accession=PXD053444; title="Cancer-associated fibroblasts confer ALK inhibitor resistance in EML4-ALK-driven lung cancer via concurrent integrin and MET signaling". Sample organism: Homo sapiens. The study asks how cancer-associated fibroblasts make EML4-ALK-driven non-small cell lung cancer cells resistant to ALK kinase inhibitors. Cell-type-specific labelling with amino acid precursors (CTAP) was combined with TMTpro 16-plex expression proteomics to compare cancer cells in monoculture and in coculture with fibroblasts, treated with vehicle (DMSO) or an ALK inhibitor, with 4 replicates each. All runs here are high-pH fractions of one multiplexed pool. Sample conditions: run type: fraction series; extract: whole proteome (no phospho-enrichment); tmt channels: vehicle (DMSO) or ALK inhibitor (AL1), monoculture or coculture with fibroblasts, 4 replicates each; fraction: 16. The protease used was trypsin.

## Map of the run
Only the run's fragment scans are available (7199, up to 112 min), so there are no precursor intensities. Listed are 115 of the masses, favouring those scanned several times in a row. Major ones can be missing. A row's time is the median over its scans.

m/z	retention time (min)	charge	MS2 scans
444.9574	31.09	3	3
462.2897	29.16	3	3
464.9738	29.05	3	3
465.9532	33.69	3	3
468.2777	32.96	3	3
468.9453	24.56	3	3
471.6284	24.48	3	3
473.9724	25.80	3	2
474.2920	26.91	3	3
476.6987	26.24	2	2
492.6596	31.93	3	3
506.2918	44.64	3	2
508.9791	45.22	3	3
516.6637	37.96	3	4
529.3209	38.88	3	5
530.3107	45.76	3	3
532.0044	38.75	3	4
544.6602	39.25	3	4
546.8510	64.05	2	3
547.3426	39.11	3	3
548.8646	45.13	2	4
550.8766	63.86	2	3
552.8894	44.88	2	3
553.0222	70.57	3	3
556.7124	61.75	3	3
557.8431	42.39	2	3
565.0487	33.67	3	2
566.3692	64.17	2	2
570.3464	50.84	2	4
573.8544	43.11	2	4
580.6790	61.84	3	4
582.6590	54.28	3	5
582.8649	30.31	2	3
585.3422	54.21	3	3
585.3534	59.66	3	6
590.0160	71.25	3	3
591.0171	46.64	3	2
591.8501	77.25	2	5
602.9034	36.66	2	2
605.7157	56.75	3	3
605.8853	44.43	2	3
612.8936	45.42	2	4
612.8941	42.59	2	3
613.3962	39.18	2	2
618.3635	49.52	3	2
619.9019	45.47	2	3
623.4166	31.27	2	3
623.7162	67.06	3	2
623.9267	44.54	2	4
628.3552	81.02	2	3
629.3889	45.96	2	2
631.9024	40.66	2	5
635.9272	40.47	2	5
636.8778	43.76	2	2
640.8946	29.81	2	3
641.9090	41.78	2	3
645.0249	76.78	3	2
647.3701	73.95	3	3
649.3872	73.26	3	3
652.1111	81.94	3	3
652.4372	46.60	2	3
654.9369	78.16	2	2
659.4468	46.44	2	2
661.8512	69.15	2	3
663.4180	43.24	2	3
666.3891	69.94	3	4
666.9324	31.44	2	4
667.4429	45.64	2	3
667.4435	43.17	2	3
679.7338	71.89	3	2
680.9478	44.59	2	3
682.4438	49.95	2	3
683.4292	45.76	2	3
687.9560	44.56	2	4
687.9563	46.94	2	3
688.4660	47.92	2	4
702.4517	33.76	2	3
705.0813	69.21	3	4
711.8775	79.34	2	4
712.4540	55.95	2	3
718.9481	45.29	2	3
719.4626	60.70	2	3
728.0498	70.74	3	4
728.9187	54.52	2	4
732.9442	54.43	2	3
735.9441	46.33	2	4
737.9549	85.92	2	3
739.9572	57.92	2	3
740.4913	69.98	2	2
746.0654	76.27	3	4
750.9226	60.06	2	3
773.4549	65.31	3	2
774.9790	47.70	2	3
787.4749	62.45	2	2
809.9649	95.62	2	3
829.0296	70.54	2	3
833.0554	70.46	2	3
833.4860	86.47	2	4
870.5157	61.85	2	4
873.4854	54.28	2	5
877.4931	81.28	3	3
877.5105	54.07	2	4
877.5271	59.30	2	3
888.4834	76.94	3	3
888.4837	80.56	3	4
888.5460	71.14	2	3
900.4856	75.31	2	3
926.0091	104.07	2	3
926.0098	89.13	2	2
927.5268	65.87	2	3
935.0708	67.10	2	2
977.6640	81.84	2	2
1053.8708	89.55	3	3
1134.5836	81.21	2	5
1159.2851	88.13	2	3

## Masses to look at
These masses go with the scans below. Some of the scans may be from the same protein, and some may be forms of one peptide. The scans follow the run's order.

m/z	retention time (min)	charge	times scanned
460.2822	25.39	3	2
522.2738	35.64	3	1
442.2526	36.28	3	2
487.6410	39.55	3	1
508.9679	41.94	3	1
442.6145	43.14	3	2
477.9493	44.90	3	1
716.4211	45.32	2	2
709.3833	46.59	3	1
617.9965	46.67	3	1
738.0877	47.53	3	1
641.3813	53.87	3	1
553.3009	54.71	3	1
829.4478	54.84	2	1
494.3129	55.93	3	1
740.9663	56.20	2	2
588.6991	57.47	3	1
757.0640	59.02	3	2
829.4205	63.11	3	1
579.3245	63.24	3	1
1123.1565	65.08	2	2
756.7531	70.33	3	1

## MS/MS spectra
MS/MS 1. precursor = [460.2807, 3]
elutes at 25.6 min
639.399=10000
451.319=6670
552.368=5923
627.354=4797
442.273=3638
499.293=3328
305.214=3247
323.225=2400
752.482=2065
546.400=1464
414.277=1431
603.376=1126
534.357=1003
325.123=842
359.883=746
Labelled peaks: 305.214 is cleaved tag, 414.277 is a1, 442.273 is b1, 451.319 is y1, 499.293 is b2, 534.357 is y2-H2O, 552.368 is y2, 627.354 is b3, 639.399 is y3, 752.482 is y4
Peptide call: [TMTpro]-HGQISTK[TMTpro]
Confidence: almost certain
Other contenders: nothing close
Protein: F-BAR domain only protein 2 (FCHO2, Q0JRZ9)

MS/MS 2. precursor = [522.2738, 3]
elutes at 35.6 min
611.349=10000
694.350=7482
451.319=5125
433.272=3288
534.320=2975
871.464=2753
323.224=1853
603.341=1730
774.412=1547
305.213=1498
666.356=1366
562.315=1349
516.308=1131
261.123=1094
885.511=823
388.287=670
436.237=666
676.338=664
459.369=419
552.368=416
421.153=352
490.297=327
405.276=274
Labelled peaks: 261.123 is int. PY, 305.213 is cleaved tag, 405.276 is a1, 421.153 is int. C[Carbamidomethyl]PY, 433.272 is b1, 436.237 is y4^2+, 451.319 is y1, 516.308 is b2-H2O, 534.320 is b2, 611.349 is y2, 666.356 is a3, 676.338 is b3-H2O, 694.350 is b3, 774.412 is y3, 871.464 is y4
Peptide call: [TMTpro]-QTC[Carbamidomethyl]PYC[Carbamidomethyl]K[TMTpro]
Confidence: almost certain
Other contenders: nothing close
Protein: E3 ubiquitin ligase RNF121 (RNF121, Q9H920) (or a close relative)

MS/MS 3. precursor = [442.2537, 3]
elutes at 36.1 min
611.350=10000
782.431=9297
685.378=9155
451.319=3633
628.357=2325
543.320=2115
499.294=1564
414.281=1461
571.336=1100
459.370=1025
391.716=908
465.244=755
Labelled peaks: 391.716 is y7^2+, 414.281 is a1, 543.320 is b2, 571.336 is y4, 628.357 is y5, 685.378 is y6, 782.431 is y7
Peptide call: [TMTpro]-HTPGGPWIR
Confidence: almost certain
Other contenders: nothing close
Protein: Mannose-1-phosphate guanylyltransferase regulatory subunit alpha (GMPPA, Q96IJ6)

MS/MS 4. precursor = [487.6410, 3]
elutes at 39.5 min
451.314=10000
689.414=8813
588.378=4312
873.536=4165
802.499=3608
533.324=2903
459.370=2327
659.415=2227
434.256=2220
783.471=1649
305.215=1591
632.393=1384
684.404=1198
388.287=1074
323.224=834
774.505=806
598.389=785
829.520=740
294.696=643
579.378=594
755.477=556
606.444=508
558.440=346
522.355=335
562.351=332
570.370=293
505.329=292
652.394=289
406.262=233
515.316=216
Labelled peaks: 294.696 is y2^2+, 305.215 is cleaved tag, 406.262 is a1, 434.256 is b1, 451.314 is y1, 505.329 is a2, 515.316 is b2-H2O, 533.324 is b2, 570.370 is y2-H2O, 588.378 is y2, 632.393 is b3, 659.415 is y3, 689.414 is b4, 755.477 is y4-NH3, 774.505 is a5, 802.499 is b5, 829.520 is y5, 873.536 is b6
Peptide call: [TMTpro]-EVVGIAHK[TMTpro]
Confidence: almost certain
Other contenders: nothing close
Protein: Phytanoyl-CoA dioxygenase, peroxisomal (PHYH, O14832)

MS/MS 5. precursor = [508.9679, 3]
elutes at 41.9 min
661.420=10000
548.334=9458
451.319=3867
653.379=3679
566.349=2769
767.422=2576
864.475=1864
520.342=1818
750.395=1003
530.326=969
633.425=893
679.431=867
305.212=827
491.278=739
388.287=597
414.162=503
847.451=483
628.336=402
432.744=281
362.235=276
Labelled peaks: 305.212 is cleaved tag, 362.235 is b1, 414.162 is int. PNSD, 432.744 is y5^2+, 451.319 is y1, 520.342 is a3, 530.326 is b3-H2O, 548.334 is b3, 566.349 is y2, 633.425 is a4, 653.379 is y3, 661.420 is b4, 750.395 is y4-NH3, 767.422 is y4, 847.451 is y5-NH3, 864.475 is y5
Peptide call: [TMTpro]-GSVLPNSDK[TMTpro]
Confidence: almost certain
Other contenders: nothing close
Protein: Sterol carrier protein 2 (SCP2, P22307)

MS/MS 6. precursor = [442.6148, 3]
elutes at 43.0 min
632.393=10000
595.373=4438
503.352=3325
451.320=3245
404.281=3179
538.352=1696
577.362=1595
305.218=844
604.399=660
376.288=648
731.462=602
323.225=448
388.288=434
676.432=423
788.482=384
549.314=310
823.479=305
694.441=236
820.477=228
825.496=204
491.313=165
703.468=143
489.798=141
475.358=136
Labelled peaks: 376.288 is a1, 404.281 is b1, 451.320 is y1, 475.358 is a2, 503.352 is b2, 538.352 is y2, 577.362 is y3-H2O, 595.373 is y3, 604.399 is a3, 632.393 is b3, 676.432 is y4-H2O, 694.441 is y4, 703.468 is a4, 731.462 is b4, 788.482 is b5, 823.479 is y5
Peptide call: [TMTpro]-VVEVGSK[TMTpro]
Confidence: almost certain
Other contenders: nothing close
Protein: Pyruvate kinase PKM (PKM, P14618)

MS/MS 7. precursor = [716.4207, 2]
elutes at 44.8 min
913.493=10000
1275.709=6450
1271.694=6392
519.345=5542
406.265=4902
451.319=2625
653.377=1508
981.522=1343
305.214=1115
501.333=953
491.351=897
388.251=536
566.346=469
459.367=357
Labelled peaks: 305.214 is cleaved tag, 406.265 is b1, 451.319 is y1, 491.351 is a2, 501.333 is b2-H2O, 519.345 is b2, 566.346 is y2, 653.377 is y3, 913.493 is y5, 981.522 is b6
Peptide call: [TMTpro]-TIPYSDK[TMTpro]
Confidence: almost certain
Other contenders: nothing close
Protein: MICOS complex subunit MIC60 (IMMT, Q16891)

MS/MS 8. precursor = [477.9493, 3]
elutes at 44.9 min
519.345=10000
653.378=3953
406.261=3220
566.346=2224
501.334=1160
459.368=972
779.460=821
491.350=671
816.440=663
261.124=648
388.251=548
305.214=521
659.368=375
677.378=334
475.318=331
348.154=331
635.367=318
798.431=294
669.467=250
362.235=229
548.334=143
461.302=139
Same neutral mass as scan 7, at another charge and at about the same time. Shared peaks include that scan's b1, b2, y2 and y3.
Labelled peaks: 261.124 is int. PY, 305.214 is cleaved tag, 348.154 is int. PYS, 406.261 is b1, 491.350 is a2, 501.334 is b2-H2O, 519.345 is b2, 548.334 is y2-H2O, 566.346 is y2, 635.367 is y3-H2O, 653.378 is y3, 779.460 is b4, 798.431 is y4-H2O, 816.440 is y4
Peptide call: [TMTpro]-TIPYSDK[TMTpro]
Confidence: almost certain
Other contenders: nothing close
Protein: MICOS complex subunit MIC60 (IMMT, Q16891)

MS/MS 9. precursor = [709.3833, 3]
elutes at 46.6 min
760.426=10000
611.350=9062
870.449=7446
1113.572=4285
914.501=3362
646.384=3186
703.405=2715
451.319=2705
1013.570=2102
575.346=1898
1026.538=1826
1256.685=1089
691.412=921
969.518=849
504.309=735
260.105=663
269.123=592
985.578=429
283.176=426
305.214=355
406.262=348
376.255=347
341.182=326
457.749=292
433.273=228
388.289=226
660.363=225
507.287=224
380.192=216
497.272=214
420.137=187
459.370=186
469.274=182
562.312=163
Labelled peaks: 260.105 is int. VC[Carbamidomethyl], 269.123 is int. GGPG, 305.214 is cleaved tag, 341.182 is int. PGVS, 376.255 is b1, 420.137 is int. C[Carbamidomethyl]VC[Carbamidomethyl], 433.273 is b2, 451.319 is y1, 497.272 is int. PGVSGV, 504.309 is b3, 575.346 is b4, 611.350 is y2, 646.384 is b5, 703.405 is b6, 760.426 is b7, 870.449 is y4, 914.501 is b9, 969.518 is y5, 985.578 is a10, 1013.570 is b10, 1026.538 is y6, 1113.572 is y7, 1256.685 is b13
Peptide call: [TMTpro]-AGAAAGGPGVSGVC[Carbamidomethyl]VC[Carbamidomethyl]K[TMTpro]
Confidence: almost certain
Other contenders: nothing close
Protein: Insulin-like growth factor-binding protein 7 (IGFBP7, Q16270)

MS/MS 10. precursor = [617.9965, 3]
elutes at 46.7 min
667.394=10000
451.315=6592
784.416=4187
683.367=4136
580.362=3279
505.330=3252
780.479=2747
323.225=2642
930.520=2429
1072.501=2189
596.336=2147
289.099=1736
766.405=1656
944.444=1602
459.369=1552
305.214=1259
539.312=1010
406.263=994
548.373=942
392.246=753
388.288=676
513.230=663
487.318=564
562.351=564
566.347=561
Labelled peaks: 289.099 is int. C[Carbamidomethyl]Q, 305.214 is cleaved tag, 392.246 is b1, 451.315 is y1, 539.312 is b2, 562.351 is y2-H2O, 580.362 is y2, 596.336 is b3, 667.394 is y3, 683.367 is b4, 766.405 is b5-H2O, 780.479 is y4, 784.416 is b5, 944.444 is b6, 1072.501 is b7
Peptide call: [TMTpro]-SFGSTC[Carbamidomethyl]QLSEK[TMTpro]
Confidence: almost certain
Other contenders: nothing close
Protein: DNA topoisomerase 2-alpha (TOP2A, P11388)

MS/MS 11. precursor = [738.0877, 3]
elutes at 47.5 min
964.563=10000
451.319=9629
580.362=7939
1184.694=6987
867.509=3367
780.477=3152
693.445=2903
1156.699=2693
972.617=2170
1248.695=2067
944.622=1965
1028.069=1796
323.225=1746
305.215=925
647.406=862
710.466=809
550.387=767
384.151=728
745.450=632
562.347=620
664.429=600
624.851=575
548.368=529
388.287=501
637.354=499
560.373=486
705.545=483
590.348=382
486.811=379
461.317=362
Labelled peaks: 305.215 is cleaved tag, 451.319 is y1, 461.317 is b1, 486.811 is b6^2+, 562.347 is y2-H2O, 580.362 is y2, 624.851 is b8^2+, 693.445 is y3, 745.450 is b4-NH3, 780.477 is y4, 867.509 is y5, 944.622 is a6, 964.563 is y6, 972.617 is b6, 1184.694 is b8-CH4SO, 1248.695 is b8
Peptide call: [TMTpro]-RITSPLM[Oxidation]EPSSIEK[TMTpro]
Confidence: almost certain
Other contenders: nothing close
Protein: Proteasome subunit alpha type-5 (PSMA5, P28066)

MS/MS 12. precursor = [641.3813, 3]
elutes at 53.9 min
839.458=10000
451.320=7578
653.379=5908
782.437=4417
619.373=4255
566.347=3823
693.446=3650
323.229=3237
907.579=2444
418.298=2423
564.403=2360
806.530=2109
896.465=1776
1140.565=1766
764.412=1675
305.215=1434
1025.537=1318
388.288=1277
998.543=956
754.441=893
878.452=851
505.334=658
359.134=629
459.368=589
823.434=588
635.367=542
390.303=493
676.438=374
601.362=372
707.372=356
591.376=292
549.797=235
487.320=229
Labelled peaks: -
Peptide call: no peptide assigned

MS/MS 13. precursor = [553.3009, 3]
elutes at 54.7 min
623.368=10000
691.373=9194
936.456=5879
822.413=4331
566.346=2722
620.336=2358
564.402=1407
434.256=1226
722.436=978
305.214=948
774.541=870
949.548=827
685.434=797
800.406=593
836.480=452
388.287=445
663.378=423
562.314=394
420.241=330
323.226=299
Labelled peaks: 305.214 is cleaved tag, 434.256 is b1, 566.346 is y2, 620.336 is b2, 623.368 is y3, 663.378 is a3, 691.373 is b3, 722.436 is y4, 822.413 is b4, 836.480 is y5, 936.456 is b5
Peptide call: [TMTpro]-EWAMNVGDK[TMTpro]
Confidence: almost certain
Other contenders: nothing close
Protein: Catechol O-methyltransferase (COMT, P21964)

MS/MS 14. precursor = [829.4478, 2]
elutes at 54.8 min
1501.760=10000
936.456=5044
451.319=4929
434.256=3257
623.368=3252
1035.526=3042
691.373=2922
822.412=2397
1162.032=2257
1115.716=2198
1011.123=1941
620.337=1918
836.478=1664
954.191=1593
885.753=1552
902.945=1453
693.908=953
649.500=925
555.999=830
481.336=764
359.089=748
The same neutral mass as scan 13, in a different charge state and at about the same time. Recurring here: that scan's b1, b2, b3, b4, b5, y3 and y5.
Labelled peaks: 434.256 is b1, 451.319 is y1, 620.337 is b2, 623.368 is y3, 691.373 is b3, 822.412 is b4, 836.478 is y5, 936.456 is b5, 1035.526 is b6
Peptide call: [TMTpro]-EWAMNVGDK[TMTpro]
Confidence: almost certain
Other contenders: nothing close
Protein: Catechol O-methyltransferase (COMT, P21964)

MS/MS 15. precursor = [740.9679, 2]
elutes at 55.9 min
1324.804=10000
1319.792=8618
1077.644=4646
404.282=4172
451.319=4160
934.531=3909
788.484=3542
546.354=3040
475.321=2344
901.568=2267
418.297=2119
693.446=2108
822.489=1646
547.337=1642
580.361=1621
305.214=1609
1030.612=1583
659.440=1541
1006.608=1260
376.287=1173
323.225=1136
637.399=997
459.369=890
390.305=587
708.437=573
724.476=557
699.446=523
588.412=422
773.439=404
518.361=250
Labelled peaks: 305.214 is cleaved tag, 376.287 is a1, 404.282 is b1, 451.319 is y1, 475.321 is b2, 518.361 is a3, 546.354 is b3, 580.361 is y2, 659.440 is b4, 693.446 is y3, 788.484 is b5, 822.489 is y4, 901.568 is b6, 1006.608 is y6, 1030.612 is b7, 1077.644 is y7
Peptide call: [TMTpro]-VAALEIEK[TMTpro]
Confidence: almost certain
Other contenders: nothing close
Protein: Protein VAC14 homolog (VAC14, Q08AM6)

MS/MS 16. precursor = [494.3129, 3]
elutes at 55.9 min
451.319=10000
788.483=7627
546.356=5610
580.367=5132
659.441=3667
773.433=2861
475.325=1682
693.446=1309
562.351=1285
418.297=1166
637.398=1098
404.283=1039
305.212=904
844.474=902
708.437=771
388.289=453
Same neutral mass as scan 15, in a different charge state and at about the same time. Shared peaks include that scan's b1, b2, b3, b4, b5, y1, y2 and y3.
Labelled peaks: 305.212 is cleaved tag, 404.283 is b1, 451.319 is y1, 475.325 is b2, 546.356 is b3, 562.351 is y2-H2O, 580.367 is y2, 659.441 is b4, 693.446 is y3, 788.483 is b5
Peptide call: [TMTpro]-VAALEIEK[TMTpro]
Confidence: highly likely
Other contenders: [TMTpro]-LQLELEK[TMTpro] - less likely
Different peptides fit this precursor.
Protein: Protein VAC14 homolog (VAC14, Q08AM6)

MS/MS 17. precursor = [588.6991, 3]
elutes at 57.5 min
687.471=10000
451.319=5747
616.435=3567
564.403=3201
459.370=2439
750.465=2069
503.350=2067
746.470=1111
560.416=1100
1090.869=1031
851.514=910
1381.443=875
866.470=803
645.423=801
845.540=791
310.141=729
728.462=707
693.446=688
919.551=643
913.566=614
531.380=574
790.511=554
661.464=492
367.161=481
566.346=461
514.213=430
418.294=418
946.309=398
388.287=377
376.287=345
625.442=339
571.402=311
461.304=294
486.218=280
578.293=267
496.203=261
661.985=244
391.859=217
Labelled peaks: 376.287 is a1, 451.319 is y1, 503.350 is b2, 514.213 is int. PETGE, 564.403 is y2, 616.435 is b3, 687.471 is b4, 693.446 is y3, 750.465 is y4, 851.514 is y5, 913.566 is b6
Peptide call: [TMTpro]-VVLAPETGELK[TMTpro]
Confidence: almost certain
Other contenders: nothing close
Protein: Sterol 26-hydroxylase, mitochondrial (CYP27A1, Q02318)

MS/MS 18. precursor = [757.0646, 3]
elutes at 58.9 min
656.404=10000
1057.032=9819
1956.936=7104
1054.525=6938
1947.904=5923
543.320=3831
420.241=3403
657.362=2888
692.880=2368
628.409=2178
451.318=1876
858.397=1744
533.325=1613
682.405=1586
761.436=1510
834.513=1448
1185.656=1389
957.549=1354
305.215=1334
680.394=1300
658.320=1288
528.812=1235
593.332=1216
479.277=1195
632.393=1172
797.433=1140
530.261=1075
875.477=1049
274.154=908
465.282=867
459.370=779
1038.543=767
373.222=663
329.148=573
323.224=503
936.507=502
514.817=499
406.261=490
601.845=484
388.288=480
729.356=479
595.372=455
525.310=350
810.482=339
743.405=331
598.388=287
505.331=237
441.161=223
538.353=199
Labelled peaks: 305.215 is cleaved tag, 420.241 is b1, 451.318 is y1, 505.331 is a2, 533.325 is b2, 538.353 is y2, 595.372 is y3, 632.393 is b3, 682.405 is y4, 761.436 is b4, 797.433 is y5, 875.477 is b5, 936.507 is y6-NH3, 1038.543 is b6
Peptide call: [TMTpro]-DIVENYFMRDSGSK[TMTpro]
Confidence: almost certain
Other contenders: nothing close
Protein: Transcription intermediary factor 1-beta (TRIM28, Q13263)

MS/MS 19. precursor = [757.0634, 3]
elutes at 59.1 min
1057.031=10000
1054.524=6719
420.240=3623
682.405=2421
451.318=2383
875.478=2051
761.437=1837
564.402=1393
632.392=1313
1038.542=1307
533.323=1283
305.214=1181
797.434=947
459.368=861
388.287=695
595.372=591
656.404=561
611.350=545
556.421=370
Same precursor as scan 18 and at about the same time. Shared peaks include that scan's b3, b4, b5, b6, y1, y3, y4 and y5.
Labelled peaks: 305.214 is cleaved tag, 420.240 is b1, 451.318 is y1, 533.323 is b2, 595.372 is y3, 632.392 is b3, 682.405 is y4, 761.437 is b4, 797.434 is y5, 875.478 is b5, 1038.542 is b6
Peptide call: [TMTpro]-DIVENYFMRDSGSK[TMTpro]
Confidence: almost certain
Other contenders: nothing close
Protein: Transcription intermediary factor 1-beta (TRIM28, Q13263)

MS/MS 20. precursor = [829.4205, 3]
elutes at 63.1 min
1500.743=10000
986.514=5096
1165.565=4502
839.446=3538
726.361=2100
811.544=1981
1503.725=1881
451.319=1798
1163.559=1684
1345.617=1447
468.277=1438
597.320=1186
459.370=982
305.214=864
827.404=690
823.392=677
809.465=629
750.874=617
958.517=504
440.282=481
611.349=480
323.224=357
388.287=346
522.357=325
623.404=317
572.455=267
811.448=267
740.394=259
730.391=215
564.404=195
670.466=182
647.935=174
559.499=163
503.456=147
Labelled peaks: 305.214 is cleaved tag, 440.282 is a1, 451.319 is y1, 468.277 is b1, 597.320 is b2, 611.349 is y2, 726.361 is b3, 740.394 is y3, 750.874 is y10^2+, 811.448 is a4, 839.446 is b4, 958.517 is a5, 986.514 is b5, 1500.743 is y10, 1503.725 is b10
Peptide call: [TMTpro]-YEELFPAFSDSREC[Carbamidomethyl]K[TMTpro]
Confidence: almost certain
Other contenders: nothing close
Protein: Alpha-soluble NSF attachment protein (NAPA, P54920)

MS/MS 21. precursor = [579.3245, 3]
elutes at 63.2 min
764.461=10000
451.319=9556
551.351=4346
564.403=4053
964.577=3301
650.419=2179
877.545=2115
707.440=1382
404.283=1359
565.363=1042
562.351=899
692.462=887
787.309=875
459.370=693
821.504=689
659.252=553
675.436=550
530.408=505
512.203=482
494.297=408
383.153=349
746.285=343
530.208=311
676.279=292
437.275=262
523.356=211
Labelled peaks: -
Peptide call: no peptide assigned

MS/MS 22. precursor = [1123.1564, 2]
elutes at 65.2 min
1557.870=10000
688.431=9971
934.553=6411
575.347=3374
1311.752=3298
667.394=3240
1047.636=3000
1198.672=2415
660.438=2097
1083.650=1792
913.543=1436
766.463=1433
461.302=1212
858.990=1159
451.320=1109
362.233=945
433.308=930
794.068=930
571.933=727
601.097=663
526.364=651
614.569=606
Labelled peaks: 362.233 is b1, 433.308 is a2, 451.320 is y1, 461.302 is b2, 575.347 is b3, 660.438 is a4, 667.394 is y3, 688.431 is b4, 766.463 is y4, 913.543 is b7, 934.553 is y6, 1047.636 is y7, 1083.650 is b9, 1198.672 is b10, 1311.752 is b11, 1557.870 is y13
Peptide call: [TMTpro]-GVNLPGAAVDLPAVSEK[TMTpro]
Confidence: almost certain
Other contenders: nothing close
Protein: Pyruvate kinase PKM (PKM, P14618)

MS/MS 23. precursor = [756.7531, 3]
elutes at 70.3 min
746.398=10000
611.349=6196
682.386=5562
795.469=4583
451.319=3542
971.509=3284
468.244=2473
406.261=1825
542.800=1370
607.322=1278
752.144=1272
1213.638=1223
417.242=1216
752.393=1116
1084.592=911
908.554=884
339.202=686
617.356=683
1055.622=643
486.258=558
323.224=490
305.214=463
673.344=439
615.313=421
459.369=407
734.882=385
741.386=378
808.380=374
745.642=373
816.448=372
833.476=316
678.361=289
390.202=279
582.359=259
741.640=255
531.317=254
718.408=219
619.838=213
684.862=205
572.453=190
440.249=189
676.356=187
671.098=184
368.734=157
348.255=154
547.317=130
Labelled peaks: 305.214 is cleaved tag, 339.202 is int. PQL, 390.202 is int. LEF, 406.261 is b1, 451.319 is y1, 468.244 is int. EPQL, 611.349 is y2, 615.313 is int. PQLEF, 617.356 is b3, 682.386 is y3, 718.408 is a4, 746.398 is b4, 795.469 is y4, 908.554 is y5, 971.509 is b6, 1055.622 is y6, 1084.592 is b7, 1213.638 is b8
Peptide call: [TMTpro]-TPNEPQLEFILAC[Carbamidomethyl]K[TMTpro]
Confidence: almost certain
Other contenders: nothing close
Protein: Inositol polyphosphate 4-phosphatase type II (INPP4B, O15327)

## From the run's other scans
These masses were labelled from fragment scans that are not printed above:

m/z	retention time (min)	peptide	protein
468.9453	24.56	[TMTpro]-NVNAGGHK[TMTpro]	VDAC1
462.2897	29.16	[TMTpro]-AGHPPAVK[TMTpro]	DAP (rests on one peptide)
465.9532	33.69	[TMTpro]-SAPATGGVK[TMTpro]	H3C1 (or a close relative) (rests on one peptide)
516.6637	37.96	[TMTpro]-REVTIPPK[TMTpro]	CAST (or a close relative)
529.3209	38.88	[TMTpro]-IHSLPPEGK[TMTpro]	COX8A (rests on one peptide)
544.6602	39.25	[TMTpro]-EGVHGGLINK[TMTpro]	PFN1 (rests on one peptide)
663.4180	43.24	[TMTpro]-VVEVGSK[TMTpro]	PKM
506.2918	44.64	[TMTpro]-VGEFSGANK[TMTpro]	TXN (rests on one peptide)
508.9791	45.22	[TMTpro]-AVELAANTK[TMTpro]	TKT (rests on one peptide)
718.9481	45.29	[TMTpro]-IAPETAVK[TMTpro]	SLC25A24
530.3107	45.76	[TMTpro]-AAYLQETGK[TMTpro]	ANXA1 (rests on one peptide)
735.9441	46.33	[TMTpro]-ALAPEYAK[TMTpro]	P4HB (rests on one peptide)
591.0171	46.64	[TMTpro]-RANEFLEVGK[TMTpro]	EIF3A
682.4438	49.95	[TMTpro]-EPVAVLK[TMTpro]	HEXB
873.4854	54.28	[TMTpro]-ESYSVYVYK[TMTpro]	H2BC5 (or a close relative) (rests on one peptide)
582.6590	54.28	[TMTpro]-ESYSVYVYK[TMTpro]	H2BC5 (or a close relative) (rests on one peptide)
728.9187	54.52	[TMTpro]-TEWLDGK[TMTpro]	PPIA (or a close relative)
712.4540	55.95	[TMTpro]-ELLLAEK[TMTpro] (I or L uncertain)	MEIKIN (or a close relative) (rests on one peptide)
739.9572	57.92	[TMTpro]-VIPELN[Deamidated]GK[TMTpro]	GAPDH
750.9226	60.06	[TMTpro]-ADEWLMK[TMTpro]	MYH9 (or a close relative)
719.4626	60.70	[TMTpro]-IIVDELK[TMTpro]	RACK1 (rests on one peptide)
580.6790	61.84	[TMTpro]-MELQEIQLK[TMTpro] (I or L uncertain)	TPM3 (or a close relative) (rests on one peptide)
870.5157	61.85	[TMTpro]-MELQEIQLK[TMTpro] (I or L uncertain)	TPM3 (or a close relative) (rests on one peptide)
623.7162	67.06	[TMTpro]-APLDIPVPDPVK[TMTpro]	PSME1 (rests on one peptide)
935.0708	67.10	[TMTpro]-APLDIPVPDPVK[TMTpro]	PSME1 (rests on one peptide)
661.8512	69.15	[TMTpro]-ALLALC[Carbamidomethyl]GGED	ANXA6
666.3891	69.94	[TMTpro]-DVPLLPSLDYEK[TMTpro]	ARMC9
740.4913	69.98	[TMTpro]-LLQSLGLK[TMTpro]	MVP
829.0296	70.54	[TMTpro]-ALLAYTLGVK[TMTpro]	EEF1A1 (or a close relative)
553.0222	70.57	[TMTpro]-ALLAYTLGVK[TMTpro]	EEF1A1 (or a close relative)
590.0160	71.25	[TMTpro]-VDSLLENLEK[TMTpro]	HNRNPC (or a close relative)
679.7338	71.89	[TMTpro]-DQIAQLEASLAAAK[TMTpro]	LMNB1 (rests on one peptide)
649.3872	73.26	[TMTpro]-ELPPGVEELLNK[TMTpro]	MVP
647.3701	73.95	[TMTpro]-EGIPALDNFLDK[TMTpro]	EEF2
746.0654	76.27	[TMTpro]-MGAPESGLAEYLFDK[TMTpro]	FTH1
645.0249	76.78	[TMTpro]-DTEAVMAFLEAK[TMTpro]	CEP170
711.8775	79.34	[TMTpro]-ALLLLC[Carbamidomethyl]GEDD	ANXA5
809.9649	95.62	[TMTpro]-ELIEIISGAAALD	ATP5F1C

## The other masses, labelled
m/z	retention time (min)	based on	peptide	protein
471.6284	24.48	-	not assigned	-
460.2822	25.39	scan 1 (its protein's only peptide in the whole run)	[TMTpro]-HGQISTK[TMTpro]	FCHO2 (rests on one peptide)
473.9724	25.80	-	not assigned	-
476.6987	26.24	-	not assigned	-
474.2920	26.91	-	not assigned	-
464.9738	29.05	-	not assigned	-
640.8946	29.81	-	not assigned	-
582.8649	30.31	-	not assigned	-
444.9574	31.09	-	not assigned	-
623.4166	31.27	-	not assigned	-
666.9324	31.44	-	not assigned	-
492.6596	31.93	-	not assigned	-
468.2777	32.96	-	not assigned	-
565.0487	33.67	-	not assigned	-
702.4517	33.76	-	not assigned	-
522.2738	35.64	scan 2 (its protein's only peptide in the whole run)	[TMTpro]-QTC[Carbamidomethyl]PYC[Carbamidomethyl]K[TMTpro]	RNF121 (or a close relative) (rests on one peptide)
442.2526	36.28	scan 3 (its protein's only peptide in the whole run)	[TMTpro]-HTPGGPWIR	GMPPA (rests on one peptide)
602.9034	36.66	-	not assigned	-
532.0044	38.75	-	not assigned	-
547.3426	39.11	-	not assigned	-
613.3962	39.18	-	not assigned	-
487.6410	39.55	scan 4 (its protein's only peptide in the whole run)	[TMTpro]-EVVGIAHK[TMTpro]	PHYH (rests on one peptide)
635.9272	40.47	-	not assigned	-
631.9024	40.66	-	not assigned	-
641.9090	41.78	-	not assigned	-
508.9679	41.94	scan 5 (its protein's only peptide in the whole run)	[TMTpro]-GSVLPNSDK[TMTpro]	SCP2 (rests on one peptide)
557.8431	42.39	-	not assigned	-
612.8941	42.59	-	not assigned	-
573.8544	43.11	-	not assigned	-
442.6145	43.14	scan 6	[TMTpro]-VVEVGSK[TMTpro]	PKM
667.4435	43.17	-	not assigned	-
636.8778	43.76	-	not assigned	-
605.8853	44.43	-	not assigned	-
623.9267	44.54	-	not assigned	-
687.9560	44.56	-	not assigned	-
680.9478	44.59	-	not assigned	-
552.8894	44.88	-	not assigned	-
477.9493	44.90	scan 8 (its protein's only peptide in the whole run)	[TMTpro]-TIPYSDK[TMTpro]	IMMT (rests on one peptide)
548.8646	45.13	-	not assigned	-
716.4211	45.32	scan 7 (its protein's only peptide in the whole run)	[TMTpro]-TIPYSDK[TMTpro]	IMMT (rests on one peptide)
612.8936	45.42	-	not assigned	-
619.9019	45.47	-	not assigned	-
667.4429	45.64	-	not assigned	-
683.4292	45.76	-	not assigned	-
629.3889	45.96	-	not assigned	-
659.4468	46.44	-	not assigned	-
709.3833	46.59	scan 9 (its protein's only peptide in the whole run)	[TMTpro]-AGAAAGGPGVSGVC[Carbamidomethyl]VC[Carbamidomethyl]K[TMTpro]	IGFBP7 (rests on one peptide)
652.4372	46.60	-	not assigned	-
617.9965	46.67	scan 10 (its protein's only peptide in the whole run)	[TMTpro]-SFGSTC[Carbamidomethyl]QLSEK[TMTpro]	TOP2A (rests on one peptide)
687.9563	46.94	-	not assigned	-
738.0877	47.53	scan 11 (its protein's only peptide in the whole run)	[TMTpro]-RITSPLM[Oxidation]EPSSIEK[TMTpro]	PSMA5 (rests on one peptide)
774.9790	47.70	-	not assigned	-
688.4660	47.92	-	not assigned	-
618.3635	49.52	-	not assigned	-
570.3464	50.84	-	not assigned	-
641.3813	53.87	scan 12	not assigned	-
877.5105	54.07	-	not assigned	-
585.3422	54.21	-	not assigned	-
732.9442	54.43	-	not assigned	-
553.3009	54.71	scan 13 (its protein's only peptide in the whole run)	[TMTpro]-EWAMNVGDK[TMTpro]	COMT (rests on one peptide)
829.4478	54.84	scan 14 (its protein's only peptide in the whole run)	[TMTpro]-EWAMNVGDK[TMTpro]	COMT (rests on one peptide)
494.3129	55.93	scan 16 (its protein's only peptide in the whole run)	[TMTpro]-VAALEIEK[TMTpro]	VAC14 (rests on one peptide)
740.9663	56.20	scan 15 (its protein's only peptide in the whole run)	[TMTpro]-VAALEIEK[TMTpro]	VAC14 (rests on one peptide)
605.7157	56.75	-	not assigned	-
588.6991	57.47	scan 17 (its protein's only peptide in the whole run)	[TMTpro]-VVLAPETGELK[TMTpro]	CYP27A1 (rests on one peptide)
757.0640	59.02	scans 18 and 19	[TMTpro]-DIVENYFMRDSGSK[TMTpro]	TRIM28
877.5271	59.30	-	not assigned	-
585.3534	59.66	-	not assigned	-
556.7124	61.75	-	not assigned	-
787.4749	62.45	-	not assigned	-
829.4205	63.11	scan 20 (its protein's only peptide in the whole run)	[TMTpro]-YEELFPAFSDSREC[Carbamidomethyl]K[TMTpro]	NAPA (rests on one peptide)
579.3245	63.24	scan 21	not assigned	-
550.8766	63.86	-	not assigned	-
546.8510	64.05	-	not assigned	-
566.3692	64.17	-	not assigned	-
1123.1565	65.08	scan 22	[TMTpro]-GVNLPGAAVDLPAVSEK[TMTpro]	PKM
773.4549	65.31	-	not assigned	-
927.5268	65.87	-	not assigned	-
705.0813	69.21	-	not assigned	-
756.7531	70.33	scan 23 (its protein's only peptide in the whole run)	[TMTpro]-TPNEPQLEFILAC[Carbamidomethyl]K[TMTpro]	INPP4B (rests on one peptide)
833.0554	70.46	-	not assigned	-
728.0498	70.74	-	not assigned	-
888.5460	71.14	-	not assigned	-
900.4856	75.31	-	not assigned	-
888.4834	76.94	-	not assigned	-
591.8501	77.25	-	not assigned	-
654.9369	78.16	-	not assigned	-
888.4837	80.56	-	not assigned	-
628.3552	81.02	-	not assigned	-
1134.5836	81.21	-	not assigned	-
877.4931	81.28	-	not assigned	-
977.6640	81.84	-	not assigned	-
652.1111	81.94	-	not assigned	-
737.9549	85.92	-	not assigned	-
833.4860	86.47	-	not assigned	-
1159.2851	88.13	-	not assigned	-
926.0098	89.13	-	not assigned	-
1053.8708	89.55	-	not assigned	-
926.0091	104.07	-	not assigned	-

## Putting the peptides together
- Scans 6 and 22: 2 peptides of Pyruvate kinase PKM (PKM, P14618). These scans cover residues 167-173 and 208-224 of its 531 residues.